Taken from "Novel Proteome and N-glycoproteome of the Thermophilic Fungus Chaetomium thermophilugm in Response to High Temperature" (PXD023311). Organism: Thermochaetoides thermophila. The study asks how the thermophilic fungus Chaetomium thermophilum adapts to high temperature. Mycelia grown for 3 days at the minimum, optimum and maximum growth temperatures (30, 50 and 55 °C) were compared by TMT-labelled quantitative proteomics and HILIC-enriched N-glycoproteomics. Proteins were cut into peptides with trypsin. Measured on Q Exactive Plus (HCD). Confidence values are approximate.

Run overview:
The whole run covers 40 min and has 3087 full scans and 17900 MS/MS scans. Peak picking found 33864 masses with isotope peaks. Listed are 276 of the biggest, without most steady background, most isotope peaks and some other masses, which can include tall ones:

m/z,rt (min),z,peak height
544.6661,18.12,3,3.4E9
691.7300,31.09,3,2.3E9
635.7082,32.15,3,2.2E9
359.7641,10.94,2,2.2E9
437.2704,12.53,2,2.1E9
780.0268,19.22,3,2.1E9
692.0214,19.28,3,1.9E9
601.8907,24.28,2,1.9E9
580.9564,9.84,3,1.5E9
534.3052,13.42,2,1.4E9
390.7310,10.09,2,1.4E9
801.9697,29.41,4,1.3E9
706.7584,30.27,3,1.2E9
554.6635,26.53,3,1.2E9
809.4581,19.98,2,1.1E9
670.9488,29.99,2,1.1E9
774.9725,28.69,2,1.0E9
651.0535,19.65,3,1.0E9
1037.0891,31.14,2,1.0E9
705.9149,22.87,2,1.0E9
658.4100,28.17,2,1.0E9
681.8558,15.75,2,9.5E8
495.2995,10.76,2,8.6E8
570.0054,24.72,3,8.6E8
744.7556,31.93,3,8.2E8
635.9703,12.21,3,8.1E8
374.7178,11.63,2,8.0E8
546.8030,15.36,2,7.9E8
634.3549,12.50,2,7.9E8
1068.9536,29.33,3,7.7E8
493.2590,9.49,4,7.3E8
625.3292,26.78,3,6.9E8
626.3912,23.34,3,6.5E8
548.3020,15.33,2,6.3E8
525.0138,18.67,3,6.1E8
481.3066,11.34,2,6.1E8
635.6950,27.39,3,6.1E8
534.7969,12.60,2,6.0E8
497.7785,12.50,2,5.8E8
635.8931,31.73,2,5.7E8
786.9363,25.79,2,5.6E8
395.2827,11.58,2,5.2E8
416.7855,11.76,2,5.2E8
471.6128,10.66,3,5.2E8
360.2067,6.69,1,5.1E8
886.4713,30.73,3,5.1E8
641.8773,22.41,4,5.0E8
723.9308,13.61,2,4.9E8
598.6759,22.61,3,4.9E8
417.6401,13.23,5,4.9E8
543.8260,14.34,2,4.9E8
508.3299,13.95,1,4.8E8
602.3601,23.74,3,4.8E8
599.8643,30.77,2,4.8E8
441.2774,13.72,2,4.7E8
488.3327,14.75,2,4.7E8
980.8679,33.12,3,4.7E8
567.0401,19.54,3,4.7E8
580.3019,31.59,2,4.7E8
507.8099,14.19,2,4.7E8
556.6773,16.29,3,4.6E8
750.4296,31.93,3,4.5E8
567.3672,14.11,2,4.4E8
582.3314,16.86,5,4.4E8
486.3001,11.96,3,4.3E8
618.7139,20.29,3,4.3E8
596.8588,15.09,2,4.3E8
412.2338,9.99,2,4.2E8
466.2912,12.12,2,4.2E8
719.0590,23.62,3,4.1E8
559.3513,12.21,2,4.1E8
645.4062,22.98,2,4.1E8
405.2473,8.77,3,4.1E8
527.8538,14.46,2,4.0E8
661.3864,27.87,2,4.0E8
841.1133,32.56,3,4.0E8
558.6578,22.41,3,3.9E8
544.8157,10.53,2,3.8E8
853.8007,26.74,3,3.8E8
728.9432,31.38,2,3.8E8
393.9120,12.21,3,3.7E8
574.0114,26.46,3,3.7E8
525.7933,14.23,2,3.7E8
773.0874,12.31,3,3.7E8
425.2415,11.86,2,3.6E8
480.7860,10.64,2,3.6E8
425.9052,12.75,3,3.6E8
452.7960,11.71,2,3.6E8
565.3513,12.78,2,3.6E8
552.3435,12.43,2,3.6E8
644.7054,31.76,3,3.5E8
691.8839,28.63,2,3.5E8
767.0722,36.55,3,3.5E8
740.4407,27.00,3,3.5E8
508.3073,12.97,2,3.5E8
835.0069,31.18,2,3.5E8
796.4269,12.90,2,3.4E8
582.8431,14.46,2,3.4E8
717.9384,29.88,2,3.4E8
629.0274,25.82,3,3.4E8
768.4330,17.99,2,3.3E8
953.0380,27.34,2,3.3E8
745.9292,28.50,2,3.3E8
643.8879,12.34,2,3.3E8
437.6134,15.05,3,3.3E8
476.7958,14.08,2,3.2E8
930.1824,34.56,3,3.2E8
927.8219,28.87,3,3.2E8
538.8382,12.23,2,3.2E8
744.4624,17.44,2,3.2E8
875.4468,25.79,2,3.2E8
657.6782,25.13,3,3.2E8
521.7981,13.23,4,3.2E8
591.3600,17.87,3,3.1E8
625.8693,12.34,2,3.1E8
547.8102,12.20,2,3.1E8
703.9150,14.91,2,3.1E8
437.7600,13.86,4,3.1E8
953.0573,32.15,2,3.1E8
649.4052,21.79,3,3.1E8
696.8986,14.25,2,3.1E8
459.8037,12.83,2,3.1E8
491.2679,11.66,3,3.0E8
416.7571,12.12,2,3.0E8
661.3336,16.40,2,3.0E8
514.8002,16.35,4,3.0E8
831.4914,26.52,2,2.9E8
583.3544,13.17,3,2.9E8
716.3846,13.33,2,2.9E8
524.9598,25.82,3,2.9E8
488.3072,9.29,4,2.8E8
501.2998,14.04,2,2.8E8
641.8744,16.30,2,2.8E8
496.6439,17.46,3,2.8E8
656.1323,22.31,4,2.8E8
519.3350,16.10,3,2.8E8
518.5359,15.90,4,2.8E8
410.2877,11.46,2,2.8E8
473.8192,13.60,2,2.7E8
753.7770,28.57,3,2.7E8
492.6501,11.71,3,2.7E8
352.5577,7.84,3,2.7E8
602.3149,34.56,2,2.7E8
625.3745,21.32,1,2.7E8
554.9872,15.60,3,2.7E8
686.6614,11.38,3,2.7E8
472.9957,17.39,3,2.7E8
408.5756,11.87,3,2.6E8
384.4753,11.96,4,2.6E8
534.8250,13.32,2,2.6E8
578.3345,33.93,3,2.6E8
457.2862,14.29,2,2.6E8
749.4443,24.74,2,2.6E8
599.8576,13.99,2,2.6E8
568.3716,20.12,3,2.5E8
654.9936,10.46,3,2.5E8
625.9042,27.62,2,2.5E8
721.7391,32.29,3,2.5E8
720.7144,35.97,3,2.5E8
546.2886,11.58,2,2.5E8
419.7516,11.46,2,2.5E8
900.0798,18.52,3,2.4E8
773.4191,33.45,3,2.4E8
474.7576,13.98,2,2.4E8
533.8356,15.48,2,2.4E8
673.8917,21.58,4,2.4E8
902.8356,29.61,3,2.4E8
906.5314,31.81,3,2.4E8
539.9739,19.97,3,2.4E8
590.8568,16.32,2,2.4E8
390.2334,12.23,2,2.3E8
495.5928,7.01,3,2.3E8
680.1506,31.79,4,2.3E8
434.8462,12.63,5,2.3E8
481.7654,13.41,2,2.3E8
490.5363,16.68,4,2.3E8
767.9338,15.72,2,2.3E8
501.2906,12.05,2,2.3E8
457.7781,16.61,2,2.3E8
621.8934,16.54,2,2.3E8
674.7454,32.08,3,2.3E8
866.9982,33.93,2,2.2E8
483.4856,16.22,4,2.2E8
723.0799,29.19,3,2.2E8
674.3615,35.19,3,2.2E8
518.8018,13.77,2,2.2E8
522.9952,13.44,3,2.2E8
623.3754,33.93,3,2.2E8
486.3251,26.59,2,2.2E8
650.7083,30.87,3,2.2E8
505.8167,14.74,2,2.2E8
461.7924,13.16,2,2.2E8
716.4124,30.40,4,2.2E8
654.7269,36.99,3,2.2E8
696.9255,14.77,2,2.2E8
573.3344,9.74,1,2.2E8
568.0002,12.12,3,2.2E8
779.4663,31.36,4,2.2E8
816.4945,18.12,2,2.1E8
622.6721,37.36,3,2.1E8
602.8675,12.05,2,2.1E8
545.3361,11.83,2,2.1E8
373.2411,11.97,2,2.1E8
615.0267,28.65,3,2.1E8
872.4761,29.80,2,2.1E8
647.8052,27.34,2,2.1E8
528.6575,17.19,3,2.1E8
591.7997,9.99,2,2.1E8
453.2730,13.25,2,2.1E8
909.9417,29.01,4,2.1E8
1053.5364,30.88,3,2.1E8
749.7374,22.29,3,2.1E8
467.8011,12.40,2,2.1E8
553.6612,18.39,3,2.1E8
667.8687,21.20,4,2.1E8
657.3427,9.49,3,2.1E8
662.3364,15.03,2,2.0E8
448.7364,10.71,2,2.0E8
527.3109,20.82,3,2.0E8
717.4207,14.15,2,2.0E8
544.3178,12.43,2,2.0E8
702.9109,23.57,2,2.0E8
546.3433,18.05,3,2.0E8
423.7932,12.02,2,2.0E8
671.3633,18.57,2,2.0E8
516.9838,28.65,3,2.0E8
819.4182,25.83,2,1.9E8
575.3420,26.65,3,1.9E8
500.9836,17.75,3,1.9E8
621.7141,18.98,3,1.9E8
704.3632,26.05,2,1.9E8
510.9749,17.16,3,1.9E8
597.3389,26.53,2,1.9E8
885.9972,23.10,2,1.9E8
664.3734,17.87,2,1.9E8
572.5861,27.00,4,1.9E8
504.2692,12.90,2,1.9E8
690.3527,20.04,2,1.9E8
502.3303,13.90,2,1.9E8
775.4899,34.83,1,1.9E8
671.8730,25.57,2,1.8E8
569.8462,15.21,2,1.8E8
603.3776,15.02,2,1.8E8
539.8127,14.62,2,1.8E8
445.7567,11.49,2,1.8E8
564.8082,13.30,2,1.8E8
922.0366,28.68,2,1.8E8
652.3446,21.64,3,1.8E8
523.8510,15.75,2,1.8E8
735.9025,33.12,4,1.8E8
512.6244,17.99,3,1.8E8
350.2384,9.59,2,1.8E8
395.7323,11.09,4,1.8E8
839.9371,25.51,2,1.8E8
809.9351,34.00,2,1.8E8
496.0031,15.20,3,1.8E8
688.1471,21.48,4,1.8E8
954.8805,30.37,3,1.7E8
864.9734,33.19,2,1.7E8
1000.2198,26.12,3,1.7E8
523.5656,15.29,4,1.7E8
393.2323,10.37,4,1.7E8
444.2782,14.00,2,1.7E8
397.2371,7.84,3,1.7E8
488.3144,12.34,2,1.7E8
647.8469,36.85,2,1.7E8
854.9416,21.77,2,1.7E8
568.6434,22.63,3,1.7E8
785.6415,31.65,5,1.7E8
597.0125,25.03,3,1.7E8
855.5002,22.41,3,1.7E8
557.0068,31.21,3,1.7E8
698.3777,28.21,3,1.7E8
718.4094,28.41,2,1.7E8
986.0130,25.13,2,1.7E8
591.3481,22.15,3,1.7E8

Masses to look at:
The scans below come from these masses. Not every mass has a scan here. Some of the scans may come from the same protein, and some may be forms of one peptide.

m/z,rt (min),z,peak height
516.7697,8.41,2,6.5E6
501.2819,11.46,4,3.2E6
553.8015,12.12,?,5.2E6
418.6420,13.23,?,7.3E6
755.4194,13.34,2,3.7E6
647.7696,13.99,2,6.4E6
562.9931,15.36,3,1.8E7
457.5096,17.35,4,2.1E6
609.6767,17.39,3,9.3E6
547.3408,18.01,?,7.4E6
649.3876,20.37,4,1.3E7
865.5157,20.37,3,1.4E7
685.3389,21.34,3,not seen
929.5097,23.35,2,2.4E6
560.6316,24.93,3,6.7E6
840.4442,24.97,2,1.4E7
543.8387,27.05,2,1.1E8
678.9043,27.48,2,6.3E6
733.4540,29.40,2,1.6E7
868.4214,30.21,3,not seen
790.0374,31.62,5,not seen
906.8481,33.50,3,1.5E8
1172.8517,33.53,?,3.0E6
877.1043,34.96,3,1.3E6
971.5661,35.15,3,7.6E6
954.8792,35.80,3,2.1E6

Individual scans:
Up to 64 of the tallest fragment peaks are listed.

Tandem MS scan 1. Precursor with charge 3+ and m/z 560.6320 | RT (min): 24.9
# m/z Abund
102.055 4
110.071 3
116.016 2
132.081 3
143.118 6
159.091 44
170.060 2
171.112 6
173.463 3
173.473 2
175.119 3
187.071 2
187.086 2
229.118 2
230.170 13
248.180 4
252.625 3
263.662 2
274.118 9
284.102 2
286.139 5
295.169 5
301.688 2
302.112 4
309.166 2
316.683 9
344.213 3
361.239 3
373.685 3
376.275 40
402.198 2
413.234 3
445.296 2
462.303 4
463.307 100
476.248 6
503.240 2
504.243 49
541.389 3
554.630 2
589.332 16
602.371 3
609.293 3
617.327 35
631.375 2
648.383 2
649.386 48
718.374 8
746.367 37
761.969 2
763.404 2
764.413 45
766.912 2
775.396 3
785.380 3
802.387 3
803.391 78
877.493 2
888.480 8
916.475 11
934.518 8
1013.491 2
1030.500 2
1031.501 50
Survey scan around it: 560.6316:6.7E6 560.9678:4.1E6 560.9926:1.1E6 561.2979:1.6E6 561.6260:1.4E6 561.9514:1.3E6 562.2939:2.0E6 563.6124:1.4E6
Possible peptides:
1) [TMT6plex]-GGC[Carbamidomethyl]IEGLDWSK[TMT6plex]: 99%
Identified fragments: 463.307 (y(2)), 803.391 (b(6)), 1031.501 (b(8)), 504.243 (b(3)), 649.386 (y(3)), 764.413 (y(4)), 159.091 (Imm-W), 376.275 (y(1)), 746.367 (b(5)), 617.327 (b(4)), 589.332 (a(4)), 230.170 (whole tag), 916.475 (b(7)), 274.118 (internal WS), 316.683 (y(3)-NH3++), 934.518 (y(6)), 718.374 (a(5)), 888.480 (a(7)), 143.118 (internal GL-CO), 171.112 (internal GL), 476.248 (a(3)), 286.139 (internal GLD), 102.055 (Imm-E), 302.112 (internal DW), 785.380 (b(6)-H2O), 775.396 (a(6)), 344.213 (b(2)), 229.118 (internal LD), 187.071 (internal EG), 445.296 (y(2)-H2O), 877.493 (y(5)), 1013.491 (b(8)-H2O), 631.375 (y(3)-H2O), 554.630 (precursor-H2O+++)

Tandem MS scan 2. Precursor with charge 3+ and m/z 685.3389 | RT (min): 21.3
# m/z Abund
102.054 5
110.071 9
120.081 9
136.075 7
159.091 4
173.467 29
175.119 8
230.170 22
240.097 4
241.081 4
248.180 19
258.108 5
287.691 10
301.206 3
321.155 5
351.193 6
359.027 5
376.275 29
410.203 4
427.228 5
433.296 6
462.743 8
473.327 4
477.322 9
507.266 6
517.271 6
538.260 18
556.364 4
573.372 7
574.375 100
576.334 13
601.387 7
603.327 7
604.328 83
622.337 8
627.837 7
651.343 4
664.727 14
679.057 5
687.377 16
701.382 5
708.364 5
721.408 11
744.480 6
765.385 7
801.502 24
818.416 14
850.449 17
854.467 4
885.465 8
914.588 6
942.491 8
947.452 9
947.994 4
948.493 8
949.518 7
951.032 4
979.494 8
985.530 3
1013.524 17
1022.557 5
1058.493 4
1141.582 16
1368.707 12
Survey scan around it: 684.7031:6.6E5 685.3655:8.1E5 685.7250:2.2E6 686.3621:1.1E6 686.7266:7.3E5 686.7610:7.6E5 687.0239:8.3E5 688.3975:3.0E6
Possible peptides:
1) [TMT6plex]-QYTVEEQEMGIENVR: 99%
Identified fragments: 604.328 (b(3)-H2O), 230.170 (whole tag), 538.260 (y(9)++), 850.449 (b(5)), 687.377 (y(6)), 818.416 (y(7)), 721.408 (b(4)), 947.452 (y(8)), 175.119 (y(1)), 979.494 (b(6)), 622.337 (b(3)), 136.075 (Imm-Y), 517.271 (y(4)), 102.054 (Imm-E), 1058.493 (y(9)-NH3)

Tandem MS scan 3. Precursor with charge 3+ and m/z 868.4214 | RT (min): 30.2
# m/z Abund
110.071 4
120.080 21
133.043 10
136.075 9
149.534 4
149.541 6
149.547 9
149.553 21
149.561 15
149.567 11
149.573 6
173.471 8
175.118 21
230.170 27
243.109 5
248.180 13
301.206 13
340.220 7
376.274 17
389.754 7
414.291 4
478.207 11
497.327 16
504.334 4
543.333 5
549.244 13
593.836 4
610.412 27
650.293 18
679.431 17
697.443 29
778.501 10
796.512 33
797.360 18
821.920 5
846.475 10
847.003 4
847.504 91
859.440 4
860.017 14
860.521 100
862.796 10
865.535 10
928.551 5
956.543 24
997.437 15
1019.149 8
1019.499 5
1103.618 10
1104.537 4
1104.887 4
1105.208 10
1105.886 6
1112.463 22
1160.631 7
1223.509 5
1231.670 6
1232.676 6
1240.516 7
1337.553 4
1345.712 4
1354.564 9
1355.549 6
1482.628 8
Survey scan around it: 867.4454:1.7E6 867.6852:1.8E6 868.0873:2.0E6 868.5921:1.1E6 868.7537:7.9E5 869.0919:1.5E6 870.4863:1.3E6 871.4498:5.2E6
Possible peptides:
1) [TMT6plex]-APVLSVC[Carbamidomethyl]FGANQDEAFTAGM[Oxidation]DR isolated at M+2: 85%
2) something else: 15%
Identified fragments: 796.512 (b(6)), 697.443 (b(5)), 610.412 (b(4)), 230.170 (whole tag), 956.543 (b(7)), 175.118 (y(1)), 120.080 (Imm-F), 679.431 (b(5)-H2O), 497.327 (b(3)), 301.206 (b(1)), 1103.618 (b(8)), 133.043 (Imm-C(cam)), 778.501 (b(6)-H2O), 1160.631 (b(9)), 1232.676 (b(10) isotope), 1231.670 (b(10)), 243.109 (internal GAN), 928.551 (a(7)), 1345.712 (b(11))

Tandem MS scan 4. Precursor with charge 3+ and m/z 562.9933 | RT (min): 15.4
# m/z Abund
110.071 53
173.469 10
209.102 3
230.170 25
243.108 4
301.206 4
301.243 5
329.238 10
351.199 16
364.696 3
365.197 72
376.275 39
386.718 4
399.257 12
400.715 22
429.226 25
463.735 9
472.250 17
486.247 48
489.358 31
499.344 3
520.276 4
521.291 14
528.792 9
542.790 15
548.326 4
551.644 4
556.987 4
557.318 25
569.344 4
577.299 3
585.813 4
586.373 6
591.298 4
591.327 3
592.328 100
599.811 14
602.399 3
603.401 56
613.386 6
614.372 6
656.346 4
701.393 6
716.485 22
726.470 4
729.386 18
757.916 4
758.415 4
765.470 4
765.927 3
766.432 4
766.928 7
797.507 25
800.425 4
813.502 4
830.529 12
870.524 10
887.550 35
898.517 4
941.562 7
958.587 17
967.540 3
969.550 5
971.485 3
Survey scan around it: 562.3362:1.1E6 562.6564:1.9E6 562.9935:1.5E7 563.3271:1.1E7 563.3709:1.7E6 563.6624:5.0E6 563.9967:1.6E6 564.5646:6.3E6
Possible peptides:
1) [TMT6plex]-AYGAHAGNLNLK[TMT6plex]: 99%
Identified fragments: 592.328 (b(4)), 365.197 (b(5)++), 603.401 (y(3)), 110.071 (Imm-H), 486.247 (b(8)++), 376.275 (y(1)), 887.550 (y(6)), 489.358 (y(2)), 429.226 (b(7)++), 557.318 (precursor-NH3+++), 230.170 (whole tag), 716.485 (y(4)), 400.715 (b(6)++), 729.386 (b(5)), 958.587 (y(7)), 542.790 (b(9)++), 599.811 (b(10)++), 521.291 (b(3)), 830.529 (y(5)), 870.524 (y(6)-NH3), 941.562 (y(7)-NH3), 701.393 (a(5)), 586.373 (y(3)-NH3), 800.425 (b(6)), 591.298 (b(10)-NH3++), 243.108 (internal AGN), 548.326 (y(8)++), 556.987 (precursor-H2O+++), 301.206 (b(1)), 813.502 (y(5)-NH3), 656.346 (b(11)++), 209.102 (internal AH), 971.485 (b(8))

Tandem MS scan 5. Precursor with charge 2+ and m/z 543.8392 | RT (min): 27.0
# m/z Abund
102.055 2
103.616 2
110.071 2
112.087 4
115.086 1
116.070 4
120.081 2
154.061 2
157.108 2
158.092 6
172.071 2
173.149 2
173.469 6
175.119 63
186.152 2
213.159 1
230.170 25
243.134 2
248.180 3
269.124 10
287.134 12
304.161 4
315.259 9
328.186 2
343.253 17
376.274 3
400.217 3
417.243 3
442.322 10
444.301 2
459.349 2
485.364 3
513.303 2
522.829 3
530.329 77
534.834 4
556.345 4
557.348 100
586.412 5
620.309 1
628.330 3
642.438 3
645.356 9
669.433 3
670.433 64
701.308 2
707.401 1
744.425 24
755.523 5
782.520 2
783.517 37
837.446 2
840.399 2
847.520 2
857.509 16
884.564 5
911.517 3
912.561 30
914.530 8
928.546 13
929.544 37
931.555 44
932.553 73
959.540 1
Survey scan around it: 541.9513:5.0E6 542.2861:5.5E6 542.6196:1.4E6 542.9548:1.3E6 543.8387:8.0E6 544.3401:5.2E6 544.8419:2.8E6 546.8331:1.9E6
Possible peptides:
1) [TMT6plex]-LVDLIER: 50%
2) [TMT6plex]-IVDILER: 50%
The I/L forms fit the peaks equally well.
Identified fragments under the best match: 557.348 (b(3)), 530.329 (y(4)), 670.433 (b(4)), 175.119 (y(1)), 783.517 (b(5)), 912.561 (b(6)), 230.170 (whole tag), 744.425 (y(6)), 343.253 (b(1)), 287.134 (y(2)-NH3), 442.322 (b(2)), 645.356 (y(5)), 315.259 (a(1)), 158.092 (y(1)-NH3), 755.523 (a(5)), 884.564 (a(6)), 534.834 (precursor-H2O++), 112.087 (Imm-R-NH3), 304.161 (y(2)), 400.217 (y(3)-NH3), 642.438 (a(4)), 417.243 (y(3)), 628.330 (y(5)-NH3), 328.186 (internal VDL), 102.055 (Imm-E), 243.134 (internal IE), 513.303 (y(4)-NH3), 157.108 (y(1)-H2O)

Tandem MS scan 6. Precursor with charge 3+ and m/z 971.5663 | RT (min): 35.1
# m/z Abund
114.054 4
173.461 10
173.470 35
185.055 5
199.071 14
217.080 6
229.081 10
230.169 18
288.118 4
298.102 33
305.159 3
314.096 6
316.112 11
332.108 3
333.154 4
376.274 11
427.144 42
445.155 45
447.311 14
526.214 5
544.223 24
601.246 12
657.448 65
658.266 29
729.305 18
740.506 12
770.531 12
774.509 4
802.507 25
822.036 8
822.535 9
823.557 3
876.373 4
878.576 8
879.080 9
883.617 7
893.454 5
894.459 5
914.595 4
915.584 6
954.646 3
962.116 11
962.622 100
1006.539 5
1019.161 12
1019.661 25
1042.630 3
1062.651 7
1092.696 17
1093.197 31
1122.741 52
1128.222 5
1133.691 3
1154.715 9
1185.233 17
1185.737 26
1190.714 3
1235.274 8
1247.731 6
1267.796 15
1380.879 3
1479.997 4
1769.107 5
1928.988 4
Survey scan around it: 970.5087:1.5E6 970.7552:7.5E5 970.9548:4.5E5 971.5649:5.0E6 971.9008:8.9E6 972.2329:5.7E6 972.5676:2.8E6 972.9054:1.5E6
Possible peptides:
1) [Acetyl]-ADSEVGGAFIPALYK[TMT6plex]PAALLPIAK[TMT6plex]: 99%
Identified fragments: 962.622 (y(14)++), 657.448 (y(4)), 1122.741 (y(9)), 445.155 (b(4)), 427.144 (b(4)-H2O), 298.102 (b(3)-H2O), 1093.197 (y(16)++ isotope), 658.266 (b(7)), 1185.737 (y(19)++ isotope), 1019.661 (y(15)++ isotope), 544.223 (b(5)), 729.305 (b(8)), 230.169 (whole tag), 1092.696 (y(16)++), 1185.233 (y(19)++), 199.071 (internal SE-H2O), 447.311 (y(2)), 1019.161 (y(15)++), 740.506 (y(10)++), 601.246 (b(6)), 770.531 (y(5)), 316.112 (b(3)), 376.274 (y(1)), 229.081 (b(2)), 879.080 (y(12)++ isotope), 822.535 (y(11)++ isotope), 878.576 (y(12)++), 822.036 (y(11)++), 883.617 (y(6)), 314.096 (internal DSE-H2O), 217.080 (internal SE), 1128.222 (y(17)++), 1006.539 (b(18)-H2O++), 526.214 (b(5)-H2O), 876.373 (b(9)), 333.154 (internal GGAF), 1479.997 (y(10)), 288.118 (a(3)), 114.054 (b(1)), 954.646 (y(7)), 332.108 (internal DSE)

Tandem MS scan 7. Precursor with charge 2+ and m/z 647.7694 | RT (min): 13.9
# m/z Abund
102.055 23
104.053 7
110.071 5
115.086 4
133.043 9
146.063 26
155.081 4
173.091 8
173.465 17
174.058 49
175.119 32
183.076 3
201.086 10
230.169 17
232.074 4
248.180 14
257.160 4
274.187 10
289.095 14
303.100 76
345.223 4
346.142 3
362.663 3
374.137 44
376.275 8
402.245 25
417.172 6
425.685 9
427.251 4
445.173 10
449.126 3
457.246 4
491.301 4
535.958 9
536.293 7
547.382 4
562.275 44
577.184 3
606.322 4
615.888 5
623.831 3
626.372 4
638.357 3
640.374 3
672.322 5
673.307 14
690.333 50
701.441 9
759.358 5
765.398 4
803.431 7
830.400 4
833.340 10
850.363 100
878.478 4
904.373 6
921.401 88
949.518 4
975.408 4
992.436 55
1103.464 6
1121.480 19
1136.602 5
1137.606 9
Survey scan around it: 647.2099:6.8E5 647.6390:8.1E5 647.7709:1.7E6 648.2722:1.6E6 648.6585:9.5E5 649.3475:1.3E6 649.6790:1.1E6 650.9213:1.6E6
Possible peptides:
1) [Acetyl]-MEAAC[Carbamidomethyl]QC[Carbamidomethyl]GAVR: 99%
Identified fragments: 850.363 (y(7)), 921.401 (y(8)), 303.100 (b(2)), 992.436 (y(9)), 690.333 (y(6)), 174.058 (b(1)), 562.275 (y(5)), 374.137 (b(3)), 175.119 (y(1)), 146.063 (a(1)), 402.245 (y(4)), 102.055 (Imm-E), 1121.480 (y(10)), 289.095 (internal C[Carbamidomethyl]Q), 673.307 (y(6)-NH3), 274.187 (y(2)), 201.086 (internal EA), 833.340 (y(7)-NH3), 445.173 (b(4)), 133.043 (Imm-C(cam)), 425.685 (y(7)++), 173.091 (internal EA-CO), 104.053 (Imm-M), 417.172 (y(7)-NH3++), 1103.464 (y(10)-H2O), 904.373 (y(8)-NH3), 257.160 (y(2)-NH3), 345.223 (y(3)), 232.074 (internal AC[Carbamidomethyl]), 975.408 (y(9)-NH3), 183.076 (internal EA-H2O), 449.126 (internal C[Carbamidomethyl]QC[Carbamidomethyl]), 346.142 (a(3))

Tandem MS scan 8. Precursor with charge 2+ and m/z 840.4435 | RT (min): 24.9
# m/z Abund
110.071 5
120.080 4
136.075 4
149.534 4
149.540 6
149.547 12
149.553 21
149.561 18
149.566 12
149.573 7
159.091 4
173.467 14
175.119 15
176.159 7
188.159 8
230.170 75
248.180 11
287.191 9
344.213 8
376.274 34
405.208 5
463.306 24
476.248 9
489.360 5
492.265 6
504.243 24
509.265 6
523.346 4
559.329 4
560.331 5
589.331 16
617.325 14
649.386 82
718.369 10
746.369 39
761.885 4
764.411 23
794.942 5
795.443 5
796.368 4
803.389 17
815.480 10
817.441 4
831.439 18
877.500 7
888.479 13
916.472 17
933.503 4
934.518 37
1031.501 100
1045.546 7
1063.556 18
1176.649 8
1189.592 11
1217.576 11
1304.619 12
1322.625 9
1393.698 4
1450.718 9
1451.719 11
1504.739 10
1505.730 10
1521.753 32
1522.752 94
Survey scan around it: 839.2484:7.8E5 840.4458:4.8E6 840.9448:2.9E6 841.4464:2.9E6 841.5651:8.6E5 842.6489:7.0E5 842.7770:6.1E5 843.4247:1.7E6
The same neutral mass as scan 1, in a different charge state and at about the same time. The peaks in common include that scan's b(7), b(8), y(1), y(2), y(3), y(4), y(5) and y(6).
Possible peptides:
1) [TMT6plex]-GGC[Carbamidomethyl]IEGLDWSK[TMT6plex]: 99%
Identified fragments: 1031.501 (b(8)), 649.386 (y(3)), 230.170 (whole tag), 746.369 (b(5)), 934.518 (y(6)), 376.274 (y(1)), 504.243 (b(3)), 463.306 (y(2)), 764.411 (y(4)), 1063.556 (y(7)), 831.439 (precursor-H2O++), 803.389 (b(6)), 916.472 (b(7)), 589.331 (a(4)), 617.325 (b(4)), 888.479 (a(7)), 1304.619 (b(10)), 1189.592 (a(9)), 1217.576 (b(9)), 718.369 (a(5)), 287.191 (b(1)), 476.248 (a(3)), 344.213 (b(2)), 1176.649 (y(8)), 1045.546 (y(7)-H2O), 877.500 (y(5)), 159.091 (Imm-W), 1393.698 (y(10))

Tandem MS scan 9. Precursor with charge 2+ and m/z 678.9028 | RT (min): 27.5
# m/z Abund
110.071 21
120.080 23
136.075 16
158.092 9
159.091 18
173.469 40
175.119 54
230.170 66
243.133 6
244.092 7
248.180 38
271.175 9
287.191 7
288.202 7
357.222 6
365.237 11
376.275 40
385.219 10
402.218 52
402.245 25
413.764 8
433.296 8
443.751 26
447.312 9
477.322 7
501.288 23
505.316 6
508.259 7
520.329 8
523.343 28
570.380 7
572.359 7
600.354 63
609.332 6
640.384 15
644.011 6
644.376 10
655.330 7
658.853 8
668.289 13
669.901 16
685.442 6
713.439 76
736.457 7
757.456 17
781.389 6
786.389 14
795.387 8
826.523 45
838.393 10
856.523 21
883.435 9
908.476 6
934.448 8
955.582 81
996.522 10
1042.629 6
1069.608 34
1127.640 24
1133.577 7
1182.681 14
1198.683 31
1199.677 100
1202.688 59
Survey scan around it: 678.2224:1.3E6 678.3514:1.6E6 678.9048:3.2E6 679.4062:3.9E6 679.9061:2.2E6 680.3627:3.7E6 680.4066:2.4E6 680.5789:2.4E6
Possible peptides:
1) [TMT6plex]-GDVVLLENLR: 99%
Identified fragments: 713.439 (b(5)), 230.170 (whole tag), 600.354 (b(4)), 175.119 (y(1)), 402.218 (b(2)), 826.523 (b(6)), 1069.608 (b(8)), 402.245 (y(3)), 501.288 (b(3)), 856.523 (y(7)), 757.456 (y(6)), 669.901 (precursor-H2O++), 644.376 (y(5)), 385.219 (y(3)-NH3), 158.092 (y(1)-NH3), 271.175 (y(2)-NH3), 572.359 (a(4)), 244.092 (internal EN), 288.202 (y(2)), 287.191 (b(1)), 243.133 (internal LE), 685.442 (a(5))

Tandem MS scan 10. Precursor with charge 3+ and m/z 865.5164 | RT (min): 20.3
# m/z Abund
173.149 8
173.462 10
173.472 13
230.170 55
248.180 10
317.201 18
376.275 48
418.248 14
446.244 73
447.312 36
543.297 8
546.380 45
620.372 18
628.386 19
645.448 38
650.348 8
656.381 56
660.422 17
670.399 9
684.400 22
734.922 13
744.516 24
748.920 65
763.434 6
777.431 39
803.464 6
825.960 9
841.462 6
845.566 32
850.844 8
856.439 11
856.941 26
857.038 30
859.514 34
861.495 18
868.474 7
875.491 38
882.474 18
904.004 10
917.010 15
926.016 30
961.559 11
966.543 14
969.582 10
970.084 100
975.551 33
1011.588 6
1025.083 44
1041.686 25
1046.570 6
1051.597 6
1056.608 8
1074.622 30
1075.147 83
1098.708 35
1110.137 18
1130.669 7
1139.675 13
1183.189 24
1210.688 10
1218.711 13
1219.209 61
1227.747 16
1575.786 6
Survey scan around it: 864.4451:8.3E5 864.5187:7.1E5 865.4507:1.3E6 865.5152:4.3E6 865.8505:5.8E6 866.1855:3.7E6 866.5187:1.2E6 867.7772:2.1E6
Possible peptides:
1) [TMT6plex]-SEPIPEK[TMT6plex]QEGPVTVVVAK[TMT6plex]: 99%
Identified fragments: 970.084 (y(14)++), 1075.147 (y(16)++), 446.244 (b(2)), 748.920 (b(9)++), 656.381 (b(4)), 230.170 (whole tag), 376.275 (y(1)), 546.380 (y(3)), 1025.083 (b(15)++), 777.431 (b(10)++), 875.491 (b(12)++), 645.448 (y(4)), 447.312 (y(2)), 1098.708 (y(9)), 859.514 (precursor-H2O+++), 975.551 (b(14)++), 845.566 (y(6)), 1074.622 (b(16)++), 926.016 (b(13)++), 857.038 (y(12)++), 1041.686 (y(8)), 744.516 (y(5)), 684.400 (b(8)++), 628.386 (a(4)), 620.372 (b(7)++), 882.474 (b(6)), 317.201 (b(1)), 1110.137 (b(17)++), 1227.747 (y(10)), 917.010 (b(13)-H2O++), 966.543 (b(14)-H2O++), 418.248 (a(2)), 1139.675 (y(17)++), 825.960 (b(11)++), 543.297 (b(3)), 1130.669 (y(17)-H2O++), 841.462 (internal PEK[TMT6plex]QE)

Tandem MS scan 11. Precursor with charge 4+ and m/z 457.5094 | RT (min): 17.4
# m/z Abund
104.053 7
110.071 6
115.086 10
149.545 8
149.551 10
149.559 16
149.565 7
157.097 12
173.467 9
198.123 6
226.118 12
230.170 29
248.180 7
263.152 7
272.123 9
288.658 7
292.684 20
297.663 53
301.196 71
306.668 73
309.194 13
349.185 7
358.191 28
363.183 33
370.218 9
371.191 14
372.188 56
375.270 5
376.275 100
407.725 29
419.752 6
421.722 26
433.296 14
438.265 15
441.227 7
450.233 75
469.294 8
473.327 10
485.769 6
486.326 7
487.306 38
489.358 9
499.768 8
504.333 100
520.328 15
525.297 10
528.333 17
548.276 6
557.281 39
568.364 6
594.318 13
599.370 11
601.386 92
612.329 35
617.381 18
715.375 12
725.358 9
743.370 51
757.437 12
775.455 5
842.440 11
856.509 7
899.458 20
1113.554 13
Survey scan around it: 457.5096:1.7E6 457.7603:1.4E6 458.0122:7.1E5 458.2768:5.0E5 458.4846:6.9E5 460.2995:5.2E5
Possible peptides:
1) [TMT6plex]-AHSSMVGVDLPQK[TMT6plex]: 99%
Identified fragments: 504.333 (y(2)), 376.275 (y(1)), 601.386 (y(3)), 450.233 (b(7)++), 306.668 (b(4)++), 301.196 (y(3)++), 372.188 (b(5)++), 297.663 (b(4)-H2O++), 743.370 (b(5)), 557.281 (b(9)++), 487.306 (y(2)-NH3), 612.329 (b(4)), 363.183 (b(5)-H2O++), 230.170 (whole tag), 421.722 (b(6)++), 292.684 (y(3)-NH3++), 899.458 (b(7)), 438.265 (b(2)), 371.191 (internal VGVD), 1113.554 (b(9)), 594.318 (b(4)-H2O), 226.118 (internal PQ), 715.375 (a(5)), 157.097 (internal VG), 842.440 (b(6)), 525.297 (b(3)), 272.123 (internal GVD), 725.358 (b(5)-H2O), 499.768 (b(8)++), 104.053 (Imm-M), 263.152 (b(3)++), 441.227 (b(7)-H2O++), 486.326 (y(2)-H2O), 110.071 (Imm-H), 198.123 (internal PQ-CO), 548.276 (b(9)-H2O++)

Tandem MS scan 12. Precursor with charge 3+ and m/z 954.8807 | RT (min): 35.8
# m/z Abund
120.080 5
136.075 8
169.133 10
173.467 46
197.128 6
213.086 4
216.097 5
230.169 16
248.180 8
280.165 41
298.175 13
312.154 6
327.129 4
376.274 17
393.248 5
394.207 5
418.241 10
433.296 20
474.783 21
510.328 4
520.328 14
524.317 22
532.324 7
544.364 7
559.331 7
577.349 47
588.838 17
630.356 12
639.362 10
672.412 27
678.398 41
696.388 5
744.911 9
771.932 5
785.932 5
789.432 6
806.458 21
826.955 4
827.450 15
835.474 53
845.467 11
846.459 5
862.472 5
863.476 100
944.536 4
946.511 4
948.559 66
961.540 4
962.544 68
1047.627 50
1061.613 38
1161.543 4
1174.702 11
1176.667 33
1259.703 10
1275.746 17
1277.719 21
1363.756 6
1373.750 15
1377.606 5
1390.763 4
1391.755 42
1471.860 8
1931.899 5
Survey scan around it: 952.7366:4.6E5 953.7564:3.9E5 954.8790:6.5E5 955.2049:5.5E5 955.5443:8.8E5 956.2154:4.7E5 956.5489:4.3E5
Possible peptides:
1) [TMT6plex]-ESLLYLVETNPVTIVVGQTGSGK[TMT6plex]: 99%
Identified fragments: 863.476 (y(7)), 962.544 (y(8)), 948.559 (b(6)), 835.474 (b(5)), 1047.627 (b(7)), 577.349 (y(4)), 1391.755 (b(10)), 678.398 (y(5)), 280.165 (internal PVT-H2O), 1061.613 (y(9)), 1176.667 (b(8)), 672.412 (b(4)), 1277.719 (b(9)), 806.458 (y(6)), 433.296 (y(2)), 1275.746 (y(11)), 376.274 (y(1)), 230.169 (whole tag), 1373.750 (b(10)-H2O), 520.328 (y(3)), 298.175 (internal PVT), 1174.702 (y(10)), 845.467 (y(7)-H2O), 1259.703 (b(9)-H2O), 169.133 (internal PV-CO), 136.075 (Imm-Y), 1471.860 (y(13)), 559.331 (b(3)), 1363.756 (a(10)), 789.432 (y(6)-NH3), 197.128 (internal PV), 216.097 (internal TN), 944.536 (y(8)-H2O), 510.328 (internal PVTIV)

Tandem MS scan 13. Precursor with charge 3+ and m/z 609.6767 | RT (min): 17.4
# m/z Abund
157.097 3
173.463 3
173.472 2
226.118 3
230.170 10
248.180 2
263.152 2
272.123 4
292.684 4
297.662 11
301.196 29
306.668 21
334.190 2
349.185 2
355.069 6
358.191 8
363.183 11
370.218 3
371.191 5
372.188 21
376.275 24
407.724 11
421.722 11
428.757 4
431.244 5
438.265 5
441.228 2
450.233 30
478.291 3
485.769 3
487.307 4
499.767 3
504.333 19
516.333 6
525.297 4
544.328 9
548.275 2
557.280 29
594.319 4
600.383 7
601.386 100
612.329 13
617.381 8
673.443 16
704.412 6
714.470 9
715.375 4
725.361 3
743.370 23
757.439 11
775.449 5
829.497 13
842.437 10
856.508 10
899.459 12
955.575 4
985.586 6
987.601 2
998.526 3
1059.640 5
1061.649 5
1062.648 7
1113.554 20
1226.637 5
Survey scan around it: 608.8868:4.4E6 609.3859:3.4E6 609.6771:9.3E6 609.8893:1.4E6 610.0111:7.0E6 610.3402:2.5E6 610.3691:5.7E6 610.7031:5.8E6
Same neutral mass as scan 11, at another charge and at about the same time. Recurring here: scan 11's b(7)++, b(8)++, b(9), b(9)++, y(1), y(2), y(3) and y(3)++.
Possible peptides:
1) [TMT6plex]-AHSSMVGVDLPQK[TMT6plex]: 99%
Identified fragments: 601.386 (y(3)), 450.233 (b(7)++), 557.280 (b(9)++), 301.196 (y(3)++), 376.275 (y(1)), 743.370 (b(5)), 306.668 (b(4)++), 372.188 (b(5)++), 1113.554 (b(9)), 504.333 (y(2)), 612.329 (b(4)), 829.497 (y(5)), 899.459 (b(7)), 297.662 (b(4)-H2O++), 363.183 (b(5)-H2O++), 421.722 (b(6)++), 230.170 (whole tag), 842.437 (b(6)), 714.470 (y(4)), 985.586 (y(7)), 438.265 (b(2)), 371.191 (internal VGVD), 1226.637 (b(10)), 715.375 (a(5)), 487.307 (y(2)-NH3), 272.123 (internal GVD), 292.684 (y(3)-NH3++), 525.297 (b(3)), 594.319 (b(4)-H2O), 499.767 (b(8)++), 998.526 (b(8)), 157.097 (internal VG), 725.361 (b(5)-H2O), 226.118 (internal PQ), 548.275 (b(9)-H2O++), 441.228 (b(7)-H2O++), 263.152 (b(3)++)

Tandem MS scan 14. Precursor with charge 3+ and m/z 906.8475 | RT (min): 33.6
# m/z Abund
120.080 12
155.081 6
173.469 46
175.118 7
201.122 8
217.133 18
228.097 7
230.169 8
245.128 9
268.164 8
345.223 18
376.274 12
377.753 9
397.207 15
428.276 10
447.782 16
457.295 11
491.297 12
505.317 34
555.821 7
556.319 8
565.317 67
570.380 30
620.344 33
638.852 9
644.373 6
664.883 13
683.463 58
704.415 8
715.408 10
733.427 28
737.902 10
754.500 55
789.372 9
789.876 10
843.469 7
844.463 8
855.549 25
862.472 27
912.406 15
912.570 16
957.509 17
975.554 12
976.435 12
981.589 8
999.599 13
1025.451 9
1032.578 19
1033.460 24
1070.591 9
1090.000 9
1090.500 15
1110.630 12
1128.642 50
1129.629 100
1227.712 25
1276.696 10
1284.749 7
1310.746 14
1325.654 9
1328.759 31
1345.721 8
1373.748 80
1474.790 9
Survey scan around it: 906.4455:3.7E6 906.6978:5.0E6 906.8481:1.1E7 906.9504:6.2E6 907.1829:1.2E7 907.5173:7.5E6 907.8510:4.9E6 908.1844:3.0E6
Possible peptides: none found

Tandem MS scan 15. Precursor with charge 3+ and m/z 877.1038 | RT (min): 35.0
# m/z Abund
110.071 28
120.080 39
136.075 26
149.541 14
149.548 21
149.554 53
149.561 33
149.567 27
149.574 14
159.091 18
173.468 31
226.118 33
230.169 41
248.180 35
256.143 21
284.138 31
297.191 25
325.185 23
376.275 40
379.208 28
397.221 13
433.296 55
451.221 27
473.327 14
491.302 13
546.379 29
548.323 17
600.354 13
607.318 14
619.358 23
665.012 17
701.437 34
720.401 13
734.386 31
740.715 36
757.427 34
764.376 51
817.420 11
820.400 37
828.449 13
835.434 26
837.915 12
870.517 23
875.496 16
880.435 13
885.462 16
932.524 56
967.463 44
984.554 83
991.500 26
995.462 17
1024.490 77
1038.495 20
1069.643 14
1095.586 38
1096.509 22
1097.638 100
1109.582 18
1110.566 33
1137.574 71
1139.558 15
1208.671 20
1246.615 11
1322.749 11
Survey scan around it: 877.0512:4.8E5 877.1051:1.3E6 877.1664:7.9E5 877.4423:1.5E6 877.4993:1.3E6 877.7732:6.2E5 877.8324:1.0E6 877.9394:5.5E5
Possible peptides:
1) [TMT6plex]-AFDEGAFGLPWLTC[Carbamidomethyl]TN[Deamidated]ADGK[TMT6plex]: 99%
Identified fragments: 1024.490 (b(8)), 1137.574 (b(9)), 433.296 (y(2)), 967.463 (b(7)), 230.169 (whole tag), 376.275 (y(1)), 120.080 (Imm-F), 820.400 (b(6)), 734.386 (y(5)), 835.434 (y(6)), 619.358 (y(4)), 1096.509 (y(8)), 159.091 (Imm-W), 1109.582 (a(9)), 548.323 (y(3)), 995.462 (y(7)), 397.221 (internal LPW), 817.420 (y(6)-H2O)

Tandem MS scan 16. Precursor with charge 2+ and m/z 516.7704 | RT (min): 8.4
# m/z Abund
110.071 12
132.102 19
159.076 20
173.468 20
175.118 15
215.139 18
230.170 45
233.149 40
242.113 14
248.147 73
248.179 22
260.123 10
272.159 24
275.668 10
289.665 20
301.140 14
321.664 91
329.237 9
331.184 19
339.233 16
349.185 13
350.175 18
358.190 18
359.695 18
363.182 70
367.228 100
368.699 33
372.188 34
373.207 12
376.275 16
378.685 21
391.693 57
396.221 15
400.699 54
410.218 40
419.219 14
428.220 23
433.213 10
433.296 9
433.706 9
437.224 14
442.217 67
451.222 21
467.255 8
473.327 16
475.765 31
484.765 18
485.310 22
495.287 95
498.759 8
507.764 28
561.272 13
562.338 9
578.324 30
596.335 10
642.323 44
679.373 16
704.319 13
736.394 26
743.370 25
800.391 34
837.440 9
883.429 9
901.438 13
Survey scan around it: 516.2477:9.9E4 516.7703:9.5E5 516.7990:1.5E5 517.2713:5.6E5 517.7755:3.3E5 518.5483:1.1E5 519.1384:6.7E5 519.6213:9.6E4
Possible peptides:
1) [TMT6plex]-HQM[Oxidation]TGTL: 99%
Identified fragments: 367.228 (b(1)), 495.287 (b(2)), 363.182 (b(4)-H2O++), 442.217 (b(6)-H2O++), 391.693 (b(5)-H2O++), 400.699 (b(5)++), 230.170 (whole tag), 642.323 (b(3)), 233.149 (y(2)), 800.391 (b(5)), 372.188 (b(4)++), 578.324 (b(3)-CH4SO), 507.764 (precursor-H2O++), 736.394 (b(5)-CH4SO), 743.370 (b(4)), 272.159 (y(3)-H2O), 451.222 (b(6)++), 159.076 (internal TG), 132.102 (y(1)), 215.139 (y(2)-H2O), 339.233 (a(1)), 679.373 (b(4)-CH4SO), 242.113 (internal TGT-H2O), 901.438 (b(6)), 373.207 (y(4)-H2O), 110.071 (Imm-H), 260.123 (internal TGT), 837.440 (b(6)-CH4SO), 883.429 (b(6)-H2O)

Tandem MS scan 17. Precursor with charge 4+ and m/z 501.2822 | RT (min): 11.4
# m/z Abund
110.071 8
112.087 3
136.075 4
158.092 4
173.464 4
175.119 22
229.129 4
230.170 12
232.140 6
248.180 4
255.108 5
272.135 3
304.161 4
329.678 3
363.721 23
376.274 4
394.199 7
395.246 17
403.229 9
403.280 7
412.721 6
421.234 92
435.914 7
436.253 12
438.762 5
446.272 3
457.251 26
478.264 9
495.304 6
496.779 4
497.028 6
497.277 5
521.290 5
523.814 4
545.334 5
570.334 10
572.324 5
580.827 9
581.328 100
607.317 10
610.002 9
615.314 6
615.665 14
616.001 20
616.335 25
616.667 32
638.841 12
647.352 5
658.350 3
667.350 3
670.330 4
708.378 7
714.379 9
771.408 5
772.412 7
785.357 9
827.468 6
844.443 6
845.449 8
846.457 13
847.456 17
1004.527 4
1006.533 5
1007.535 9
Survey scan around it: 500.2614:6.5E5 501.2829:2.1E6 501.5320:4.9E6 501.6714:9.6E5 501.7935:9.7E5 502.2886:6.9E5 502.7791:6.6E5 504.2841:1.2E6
Possible peptides:
1) [TMT6plex]-SK[TMT6plex]DSLGDDRLPANR: 99%
Identified fragments: 581.328 (b(7)++), 421.234 (y(7)++), 457.251 (y(4)), 363.721 (y(6)++), 175.119 (y(1)), 395.246 (b(3)++), 230.170 (whole tag), 638.841 (b(8)++), 570.334 (y(5)), 607.317 (y(11)++), 610.002 (b(13)+++), 478.264 (b(9)+++), 708.378 (b(9)-NH3++), 412.721 (y(7)-NH3++), 497.028 (precursor-NH3++++), 495.304 (b(5)++), 438.762 (b(4)++), 572.324 (b(7)-H2O++), 497.277 (precursor-NH3++++ isotope), 523.814 (b(6)++), 496.779 (precursor-H2O++++), 304.161 (y(11)++++), 158.092 (y(1)-NH3), 229.129 (y(4)++), 272.135 (y(2)-NH3), 112.087 (Imm-R-NH3)

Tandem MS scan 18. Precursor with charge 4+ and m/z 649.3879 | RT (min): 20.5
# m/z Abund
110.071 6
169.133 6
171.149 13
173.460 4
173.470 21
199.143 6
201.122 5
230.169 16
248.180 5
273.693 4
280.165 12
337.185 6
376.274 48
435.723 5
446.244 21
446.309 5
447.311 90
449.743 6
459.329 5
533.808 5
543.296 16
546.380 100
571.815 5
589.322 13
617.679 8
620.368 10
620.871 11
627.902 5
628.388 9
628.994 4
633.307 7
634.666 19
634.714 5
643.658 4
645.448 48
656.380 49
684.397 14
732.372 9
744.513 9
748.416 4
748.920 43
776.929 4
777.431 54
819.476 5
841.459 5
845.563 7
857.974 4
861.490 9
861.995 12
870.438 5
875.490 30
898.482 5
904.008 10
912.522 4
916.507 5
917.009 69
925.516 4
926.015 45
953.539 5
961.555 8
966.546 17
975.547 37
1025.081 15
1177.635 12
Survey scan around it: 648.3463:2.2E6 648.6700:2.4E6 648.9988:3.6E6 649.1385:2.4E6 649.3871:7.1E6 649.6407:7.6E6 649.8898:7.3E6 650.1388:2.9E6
Same neutral mass as scan 10, in a different charge state and at about the same time. Shared peaks include that scan's b(14)++, b(15)++, y(1), y(2), y(3), y(4), y(5) and y(6).
Possible peptides:
1) [TMT6plex]-SEPIPEK[TMT6plex]QEGPVTVVVAK[TMT6plex]: 99%
Identified fragments: 546.380 (y(3)), 447.311 (y(2)), 917.009 (b(13)-H2O++), 777.431 (b(10)++), 656.380 (b(4)), 376.274 (y(1)), 645.448 (y(4)), 926.015 (b(13)++), 748.920 (b(9)++), 975.547 (b(14)++), 875.490 (b(12)++), 446.244 (b(2)), 966.546 (b(14)-H2O++), 543.296 (b(3)), 230.169 (whole tag), 1025.081 (b(15)++), 684.397 (b(8)++), 171.149 (internal VV-CO), 620.871 (b(7)++ isotope), 620.368 (b(7)++), 744.513 (y(5)), 628.388 (a(4)), 845.563 (y(6)), 199.143 (internal VV), 898.482 (internal PEK[TMT6plex]QEG), 201.122 (internal VT), 841.459 (internal PEK[TMT6plex]QE), 273.693 (y(3)++)

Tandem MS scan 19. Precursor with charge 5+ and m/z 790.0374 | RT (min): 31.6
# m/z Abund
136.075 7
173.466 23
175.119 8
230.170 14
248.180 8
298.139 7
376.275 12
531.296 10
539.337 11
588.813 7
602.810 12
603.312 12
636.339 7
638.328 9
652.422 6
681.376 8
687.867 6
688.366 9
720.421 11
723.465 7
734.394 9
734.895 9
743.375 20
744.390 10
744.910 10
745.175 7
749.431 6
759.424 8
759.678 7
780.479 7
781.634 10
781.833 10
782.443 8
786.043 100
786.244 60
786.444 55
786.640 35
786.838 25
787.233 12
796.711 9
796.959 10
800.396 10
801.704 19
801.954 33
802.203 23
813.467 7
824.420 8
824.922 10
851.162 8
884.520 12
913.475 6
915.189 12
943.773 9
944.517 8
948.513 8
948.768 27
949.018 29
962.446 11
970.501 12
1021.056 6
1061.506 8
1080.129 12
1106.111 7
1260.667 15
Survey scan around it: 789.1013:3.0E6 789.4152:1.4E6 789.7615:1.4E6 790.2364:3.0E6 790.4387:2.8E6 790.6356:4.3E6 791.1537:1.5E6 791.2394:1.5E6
Possible peptides: unidentified

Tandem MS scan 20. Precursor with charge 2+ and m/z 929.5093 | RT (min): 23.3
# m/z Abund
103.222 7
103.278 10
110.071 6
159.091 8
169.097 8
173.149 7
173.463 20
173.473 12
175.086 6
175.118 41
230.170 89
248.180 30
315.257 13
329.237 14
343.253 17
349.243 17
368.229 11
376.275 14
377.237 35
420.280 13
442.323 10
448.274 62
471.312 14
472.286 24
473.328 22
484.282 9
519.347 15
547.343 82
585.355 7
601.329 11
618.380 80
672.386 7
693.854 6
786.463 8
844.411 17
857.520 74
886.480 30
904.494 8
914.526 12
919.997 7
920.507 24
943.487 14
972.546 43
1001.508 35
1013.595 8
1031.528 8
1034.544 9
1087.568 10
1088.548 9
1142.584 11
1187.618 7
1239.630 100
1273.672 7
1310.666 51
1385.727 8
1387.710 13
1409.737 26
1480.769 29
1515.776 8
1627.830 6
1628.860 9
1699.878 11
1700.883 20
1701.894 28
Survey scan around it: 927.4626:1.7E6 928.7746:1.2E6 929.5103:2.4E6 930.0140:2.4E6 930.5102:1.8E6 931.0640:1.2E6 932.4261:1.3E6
Possible peptides:
1) [TMT6plex]-FAVAPAQVGGEESPLR isolated at M+1: 99%
Identified fragments: 1239.630 (y(12)), 230.170 (whole tag), 547.343 (b(3)), 618.380 (b(4)), 448.274 (b(2)), 1310.666 (y(13)), 175.118 (y(1)), 377.237 (b(1)), 1480.769 (y(15)), 1409.737 (y(14)), 920.507 (precursor-H2O++ isotope), 472.286 (y(4)), 349.243 (a(1)), 844.411 (y(8)), 519.347 (a(3)), 943.487 (y(9)), 420.280 (a(2)), 914.526 (b(7)), 368.229 (y(3)-NH3), 601.329 (y(5)), 1142.584 (y(11)), 1013.595 (b(8)), 786.463 (b(6)), 1385.727 (b(12)), 169.097 (internal AP), 919.997 (precursor-H2O++)

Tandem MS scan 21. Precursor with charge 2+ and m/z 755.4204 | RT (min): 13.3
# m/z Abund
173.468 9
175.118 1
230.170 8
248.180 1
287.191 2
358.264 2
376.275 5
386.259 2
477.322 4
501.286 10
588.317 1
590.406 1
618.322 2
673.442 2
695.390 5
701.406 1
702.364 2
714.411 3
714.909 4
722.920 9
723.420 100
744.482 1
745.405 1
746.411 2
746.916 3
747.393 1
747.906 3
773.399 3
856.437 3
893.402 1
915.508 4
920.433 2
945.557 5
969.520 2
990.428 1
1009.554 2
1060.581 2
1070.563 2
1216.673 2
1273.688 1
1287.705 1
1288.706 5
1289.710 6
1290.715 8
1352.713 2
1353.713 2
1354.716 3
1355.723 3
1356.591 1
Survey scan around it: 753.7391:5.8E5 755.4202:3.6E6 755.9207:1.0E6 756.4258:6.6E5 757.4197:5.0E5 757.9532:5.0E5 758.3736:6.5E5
Possible peptides:
1) [TMT6plex]-GVDSNAM[Oxidation]ITK[TMT6plex]: 99%
Identified fragments: 723.420 (precursor-CH4SO++), 501.286 (b(3)), 230.170 (whole tag), 945.557 (y(7)-CH4SO), 376.275 (y(1)), 477.322 (y(2)), 856.437 (b(7)-CH4SO), 746.916 (precursor-H2O++ isotope), 773.399 (b(6)), 746.411 (precursor-H2O++), 969.520 (b(8)-CH4SO), 1009.554 (y(7)), 673.442 (y(4)-CH4SO), 386.259 (b(2)), 287.191 (b(1)), 702.364 (b(5)), 1060.581 (y(8)-CH4SO), 358.264 (a(2)), 1070.563 (b(9)-CH4SO), 920.433 (b(7)), 590.406 (y(3)), 588.317 (b(4)), 744.482 (y(5)-CH4SO), 745.405 (a(6))

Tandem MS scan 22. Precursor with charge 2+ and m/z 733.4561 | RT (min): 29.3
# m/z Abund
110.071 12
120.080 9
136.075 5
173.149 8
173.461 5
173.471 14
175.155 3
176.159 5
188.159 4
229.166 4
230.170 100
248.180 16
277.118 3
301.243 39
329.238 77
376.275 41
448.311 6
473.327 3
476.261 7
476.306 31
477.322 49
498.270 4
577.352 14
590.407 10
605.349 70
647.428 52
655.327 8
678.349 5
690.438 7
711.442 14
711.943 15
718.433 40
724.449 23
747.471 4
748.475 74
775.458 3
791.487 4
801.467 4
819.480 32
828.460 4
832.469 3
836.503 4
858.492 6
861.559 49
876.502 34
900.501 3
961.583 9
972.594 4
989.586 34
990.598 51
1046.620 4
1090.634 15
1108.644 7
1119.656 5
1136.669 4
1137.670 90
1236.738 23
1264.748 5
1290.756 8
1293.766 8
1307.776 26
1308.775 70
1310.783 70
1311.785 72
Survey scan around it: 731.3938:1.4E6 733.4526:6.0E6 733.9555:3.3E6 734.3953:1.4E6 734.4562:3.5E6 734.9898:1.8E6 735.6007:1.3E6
Possible peptides:
1) [TMT6plex]-VFELTGITK[TMT6plex]: 99%
Identified fragments: 230.170 (whole tag), 1137.670 (y(8)), 329.238 (b(1)), 748.475 (y(5)), 605.349 (b(3)), 647.428 (y(4)), 990.598 (y(7)), 477.322 (y(2)), 861.559 (y(6)), 376.275 (y(1)), 718.433 (b(4)), 301.243 (a(1)), 876.502 (b(6)), 989.586 (b(7)), 819.480 (b(5)), 476.306 (b(2)), 724.449 (precursor-H2O++), 1090.634 (b(8)), 577.352 (a(3)), 590.407 (y(3)), 120.080 (Imm-F), 690.438 (a(4)), 448.311 (a(2)), 858.492 (b(6)-H2O), 1119.656 (y(8)-H2O), 972.594 (y(7)-H2O), 791.487 (a(5)), 801.467 (b(5)-H2O), 277.118 (internal FE)

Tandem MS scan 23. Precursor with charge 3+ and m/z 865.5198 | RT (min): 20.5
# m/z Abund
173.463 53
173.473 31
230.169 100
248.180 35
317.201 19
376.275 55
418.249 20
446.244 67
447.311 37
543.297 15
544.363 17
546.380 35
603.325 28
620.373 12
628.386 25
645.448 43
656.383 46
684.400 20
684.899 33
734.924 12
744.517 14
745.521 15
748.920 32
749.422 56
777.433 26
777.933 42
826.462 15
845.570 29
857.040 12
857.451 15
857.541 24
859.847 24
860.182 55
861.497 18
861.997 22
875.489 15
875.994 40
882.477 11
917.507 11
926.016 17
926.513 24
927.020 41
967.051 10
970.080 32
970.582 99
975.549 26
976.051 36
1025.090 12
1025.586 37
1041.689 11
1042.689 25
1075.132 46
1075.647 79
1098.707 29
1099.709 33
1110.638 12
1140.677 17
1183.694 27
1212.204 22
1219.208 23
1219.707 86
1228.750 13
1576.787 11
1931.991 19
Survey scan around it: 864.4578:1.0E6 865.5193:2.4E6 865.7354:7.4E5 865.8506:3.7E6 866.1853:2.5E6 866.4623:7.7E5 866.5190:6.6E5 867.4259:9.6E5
Same precursor as scan 10 and at about the same time. The peaks in common include that scan's y(3), y(4), y(5), y(6), y(8), y(9), y(12)++ and y(14)++.
Possible peptides:
1) [TMT6plex]-SEPIPEK[TMT6plex]QEGPVTVVVAK[TMT6plex]: 99%
Identified fragments: 230.169 (whole tag), 446.244 (b(2)), 749.422 (b(9)++ isotope), 860.182 (precursor-NH3+++ isotope), 376.275 (y(1)), 656.383 (b(4)), 645.448 (y(4)), 777.933 (b(10)++ isotope), 927.020 (b(13)++ 2nd isotope), 447.311 (y(2)), 976.051 (b(14)++ isotope), 546.380 (y(3)), 1099.709 (y(9) isotope), 684.899 (b(8)++ isotope), 970.080 (y(14)++), 748.920 (b(9)++), 1098.707 (y(9)), 845.570 (y(6)), 777.433 (b(10)++), 975.549 (b(14)++), 628.386 (a(4)), 859.847 (precursor-NH3+++), 926.513 (b(13)++ isotope), 857.541 (y(12)++ isotope), 684.400 (b(8)++), 418.249 (a(2)), 317.201 (b(1)), 926.016 (b(13)++), 875.489 (b(12)++), 543.297 (b(3)), 744.517 (y(5)), 620.373 (b(7)++), 1025.090 (b(15)++), 857.040 (y(12)++), 1041.689 (y(8)), 917.507 (b(13)-NH3++), 882.477 (b(6))

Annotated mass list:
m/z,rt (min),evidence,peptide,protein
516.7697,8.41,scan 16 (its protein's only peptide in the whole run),[TMT6plex]-HQM[Oxidation]TGTL,Putative 37S ribosomal protein (G0SGM5) (rests on one peptide)
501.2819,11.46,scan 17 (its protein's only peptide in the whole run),[TMT6plex]-SK[TMT6plex]DSLGDDRLPANR,Ribosomal RNA-processing protein 1 (G0S4M2) (rests on one peptide)
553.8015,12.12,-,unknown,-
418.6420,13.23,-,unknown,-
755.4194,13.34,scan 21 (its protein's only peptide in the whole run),[TMT6plex]-GVDSNAM[Oxidation]ITK[TMT6plex],Ca3427-like PBP 2 domain-containing protein (G0SD13) (rests on one peptide)
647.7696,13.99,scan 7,[Acetyl]-MEAAC[Carbamidomethyl]QC[Carbamidomethyl]GAVR,CENP-V/GFA domain-containing protein (G0SCZ6)
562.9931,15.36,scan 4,[TMT6plex]-AYGAHAGNLNLK[TMT6plex],Protein disulfide-isomerase (G0SGS2)
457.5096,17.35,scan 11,[TMT6plex]-AHSSMVGVDLPQK[TMT6plex],Phosphoglycerate kinase (G0S7X8)
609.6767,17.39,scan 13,[TMT6plex]-AHSSMVGVDLPQK[TMT6plex],Phosphoglycerate kinase (G0S7X8)
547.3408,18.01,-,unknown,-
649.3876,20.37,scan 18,[TMT6plex]-SEPIPEK[TMT6plex]QEGPVTVVVAK[TMT6plex],Protein disulfide-isomerase (G0SGS2)
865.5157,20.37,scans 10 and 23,[TMT6plex]-SEPIPEK[TMT6plex]QEGPVTVVVAK[TMT6plex],Protein disulfide-isomerase (G0SGS2)
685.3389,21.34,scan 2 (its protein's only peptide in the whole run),[TMT6plex]-QYTVEEQEMGIENVR,MED8 (rests on one peptide)
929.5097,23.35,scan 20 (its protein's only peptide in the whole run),[TMT6plex]-FAVAPAQVGGEESPLR isolated at M+1,Putative rab guanyl-nucleotide exchange factor (G0RXR6) (rests on one peptide)
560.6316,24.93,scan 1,[TMT6plex]-GGC[Carbamidomethyl]IEGLDWSK[TMT6plex],CENP-V/GFA domain-containing protein (G0SCZ6)
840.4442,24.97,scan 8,[TMT6plex]-GGC[Carbamidomethyl]IEGLDWSK[TMT6plex],CENP-V/GFA domain-containing protein (G0SCZ6)
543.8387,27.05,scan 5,[TMT6plex]-LVDLIER (I or L uncertain),ATP-dependent RNA helicase DED1 (G0SG53)
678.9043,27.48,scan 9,[TMT6plex]-GDVVLLENLR,Phosphoglycerate kinase (G0S7X8)
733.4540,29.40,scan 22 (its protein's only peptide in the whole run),[TMT6plex]-VFELTGITK[TMT6plex],acetyl-CoA C-acyltransferase (G0SAJ1) (rests on one peptide)
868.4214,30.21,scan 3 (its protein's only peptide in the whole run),[TMT6plex]-APVLSVC[Carbamidomethyl]FGANQDEAFTAGM[Oxidation]DR isolated at M+2,Uncharacterized protein (G0S6D7) (rests on one peptide)
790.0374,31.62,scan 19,unknown,-
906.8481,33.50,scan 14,unknown,-
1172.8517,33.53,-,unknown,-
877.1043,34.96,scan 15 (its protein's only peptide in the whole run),[TMT6plex]-AFDEGAFGLPWLTC[Carbamidomethyl]TN[Deamidated]ADGK[TMT6plex],Glutathione S-transferase kappa (G0RZH4) (rests on one peptide)
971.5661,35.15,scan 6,[Acetyl]-ADSEVGGAFIPALYK[TMT6plex]PAALLPIAK[TMT6plex],RNA helicase (G0RZD6)
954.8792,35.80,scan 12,[TMT6plex]-ESLLYLVETNPVTIVVGQTGSGK[TMT6plex],RNA helicase (G0RZD6)

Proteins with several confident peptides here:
- Scans 1, 7 and 8: 2 peptides of CENP-V/GFA domain-containing protein (CTHT_0058930, G0SCZ6, Chaetomium thermophilum). These scans cover residues 1-11 and 84-94 of its 139 residues.
- Scans 4, 10, 18 and 23: 2 peptides of Protein disulfide-isomerase (CTHT_0067360, G0SGS2, Chaetomium thermophilum). These scans cover residues 286-297 and 346-363 of its 519 residues.
- Scans 6 and 12: 2 peptides of RNA helicase (CTHT_0002590, G0RZD6, Chaetomium thermophilum). These scans cover residues 2-25 and 28-50 of its 672 residues.
- Scans 9, 11 and 13: 2 peptides of Phosphoglycerate kinase (CTHT_0037370, G0S7X8, Chaetomium thermophilum). These scans cover residues 114-123 and 172-184 of its 418 residues.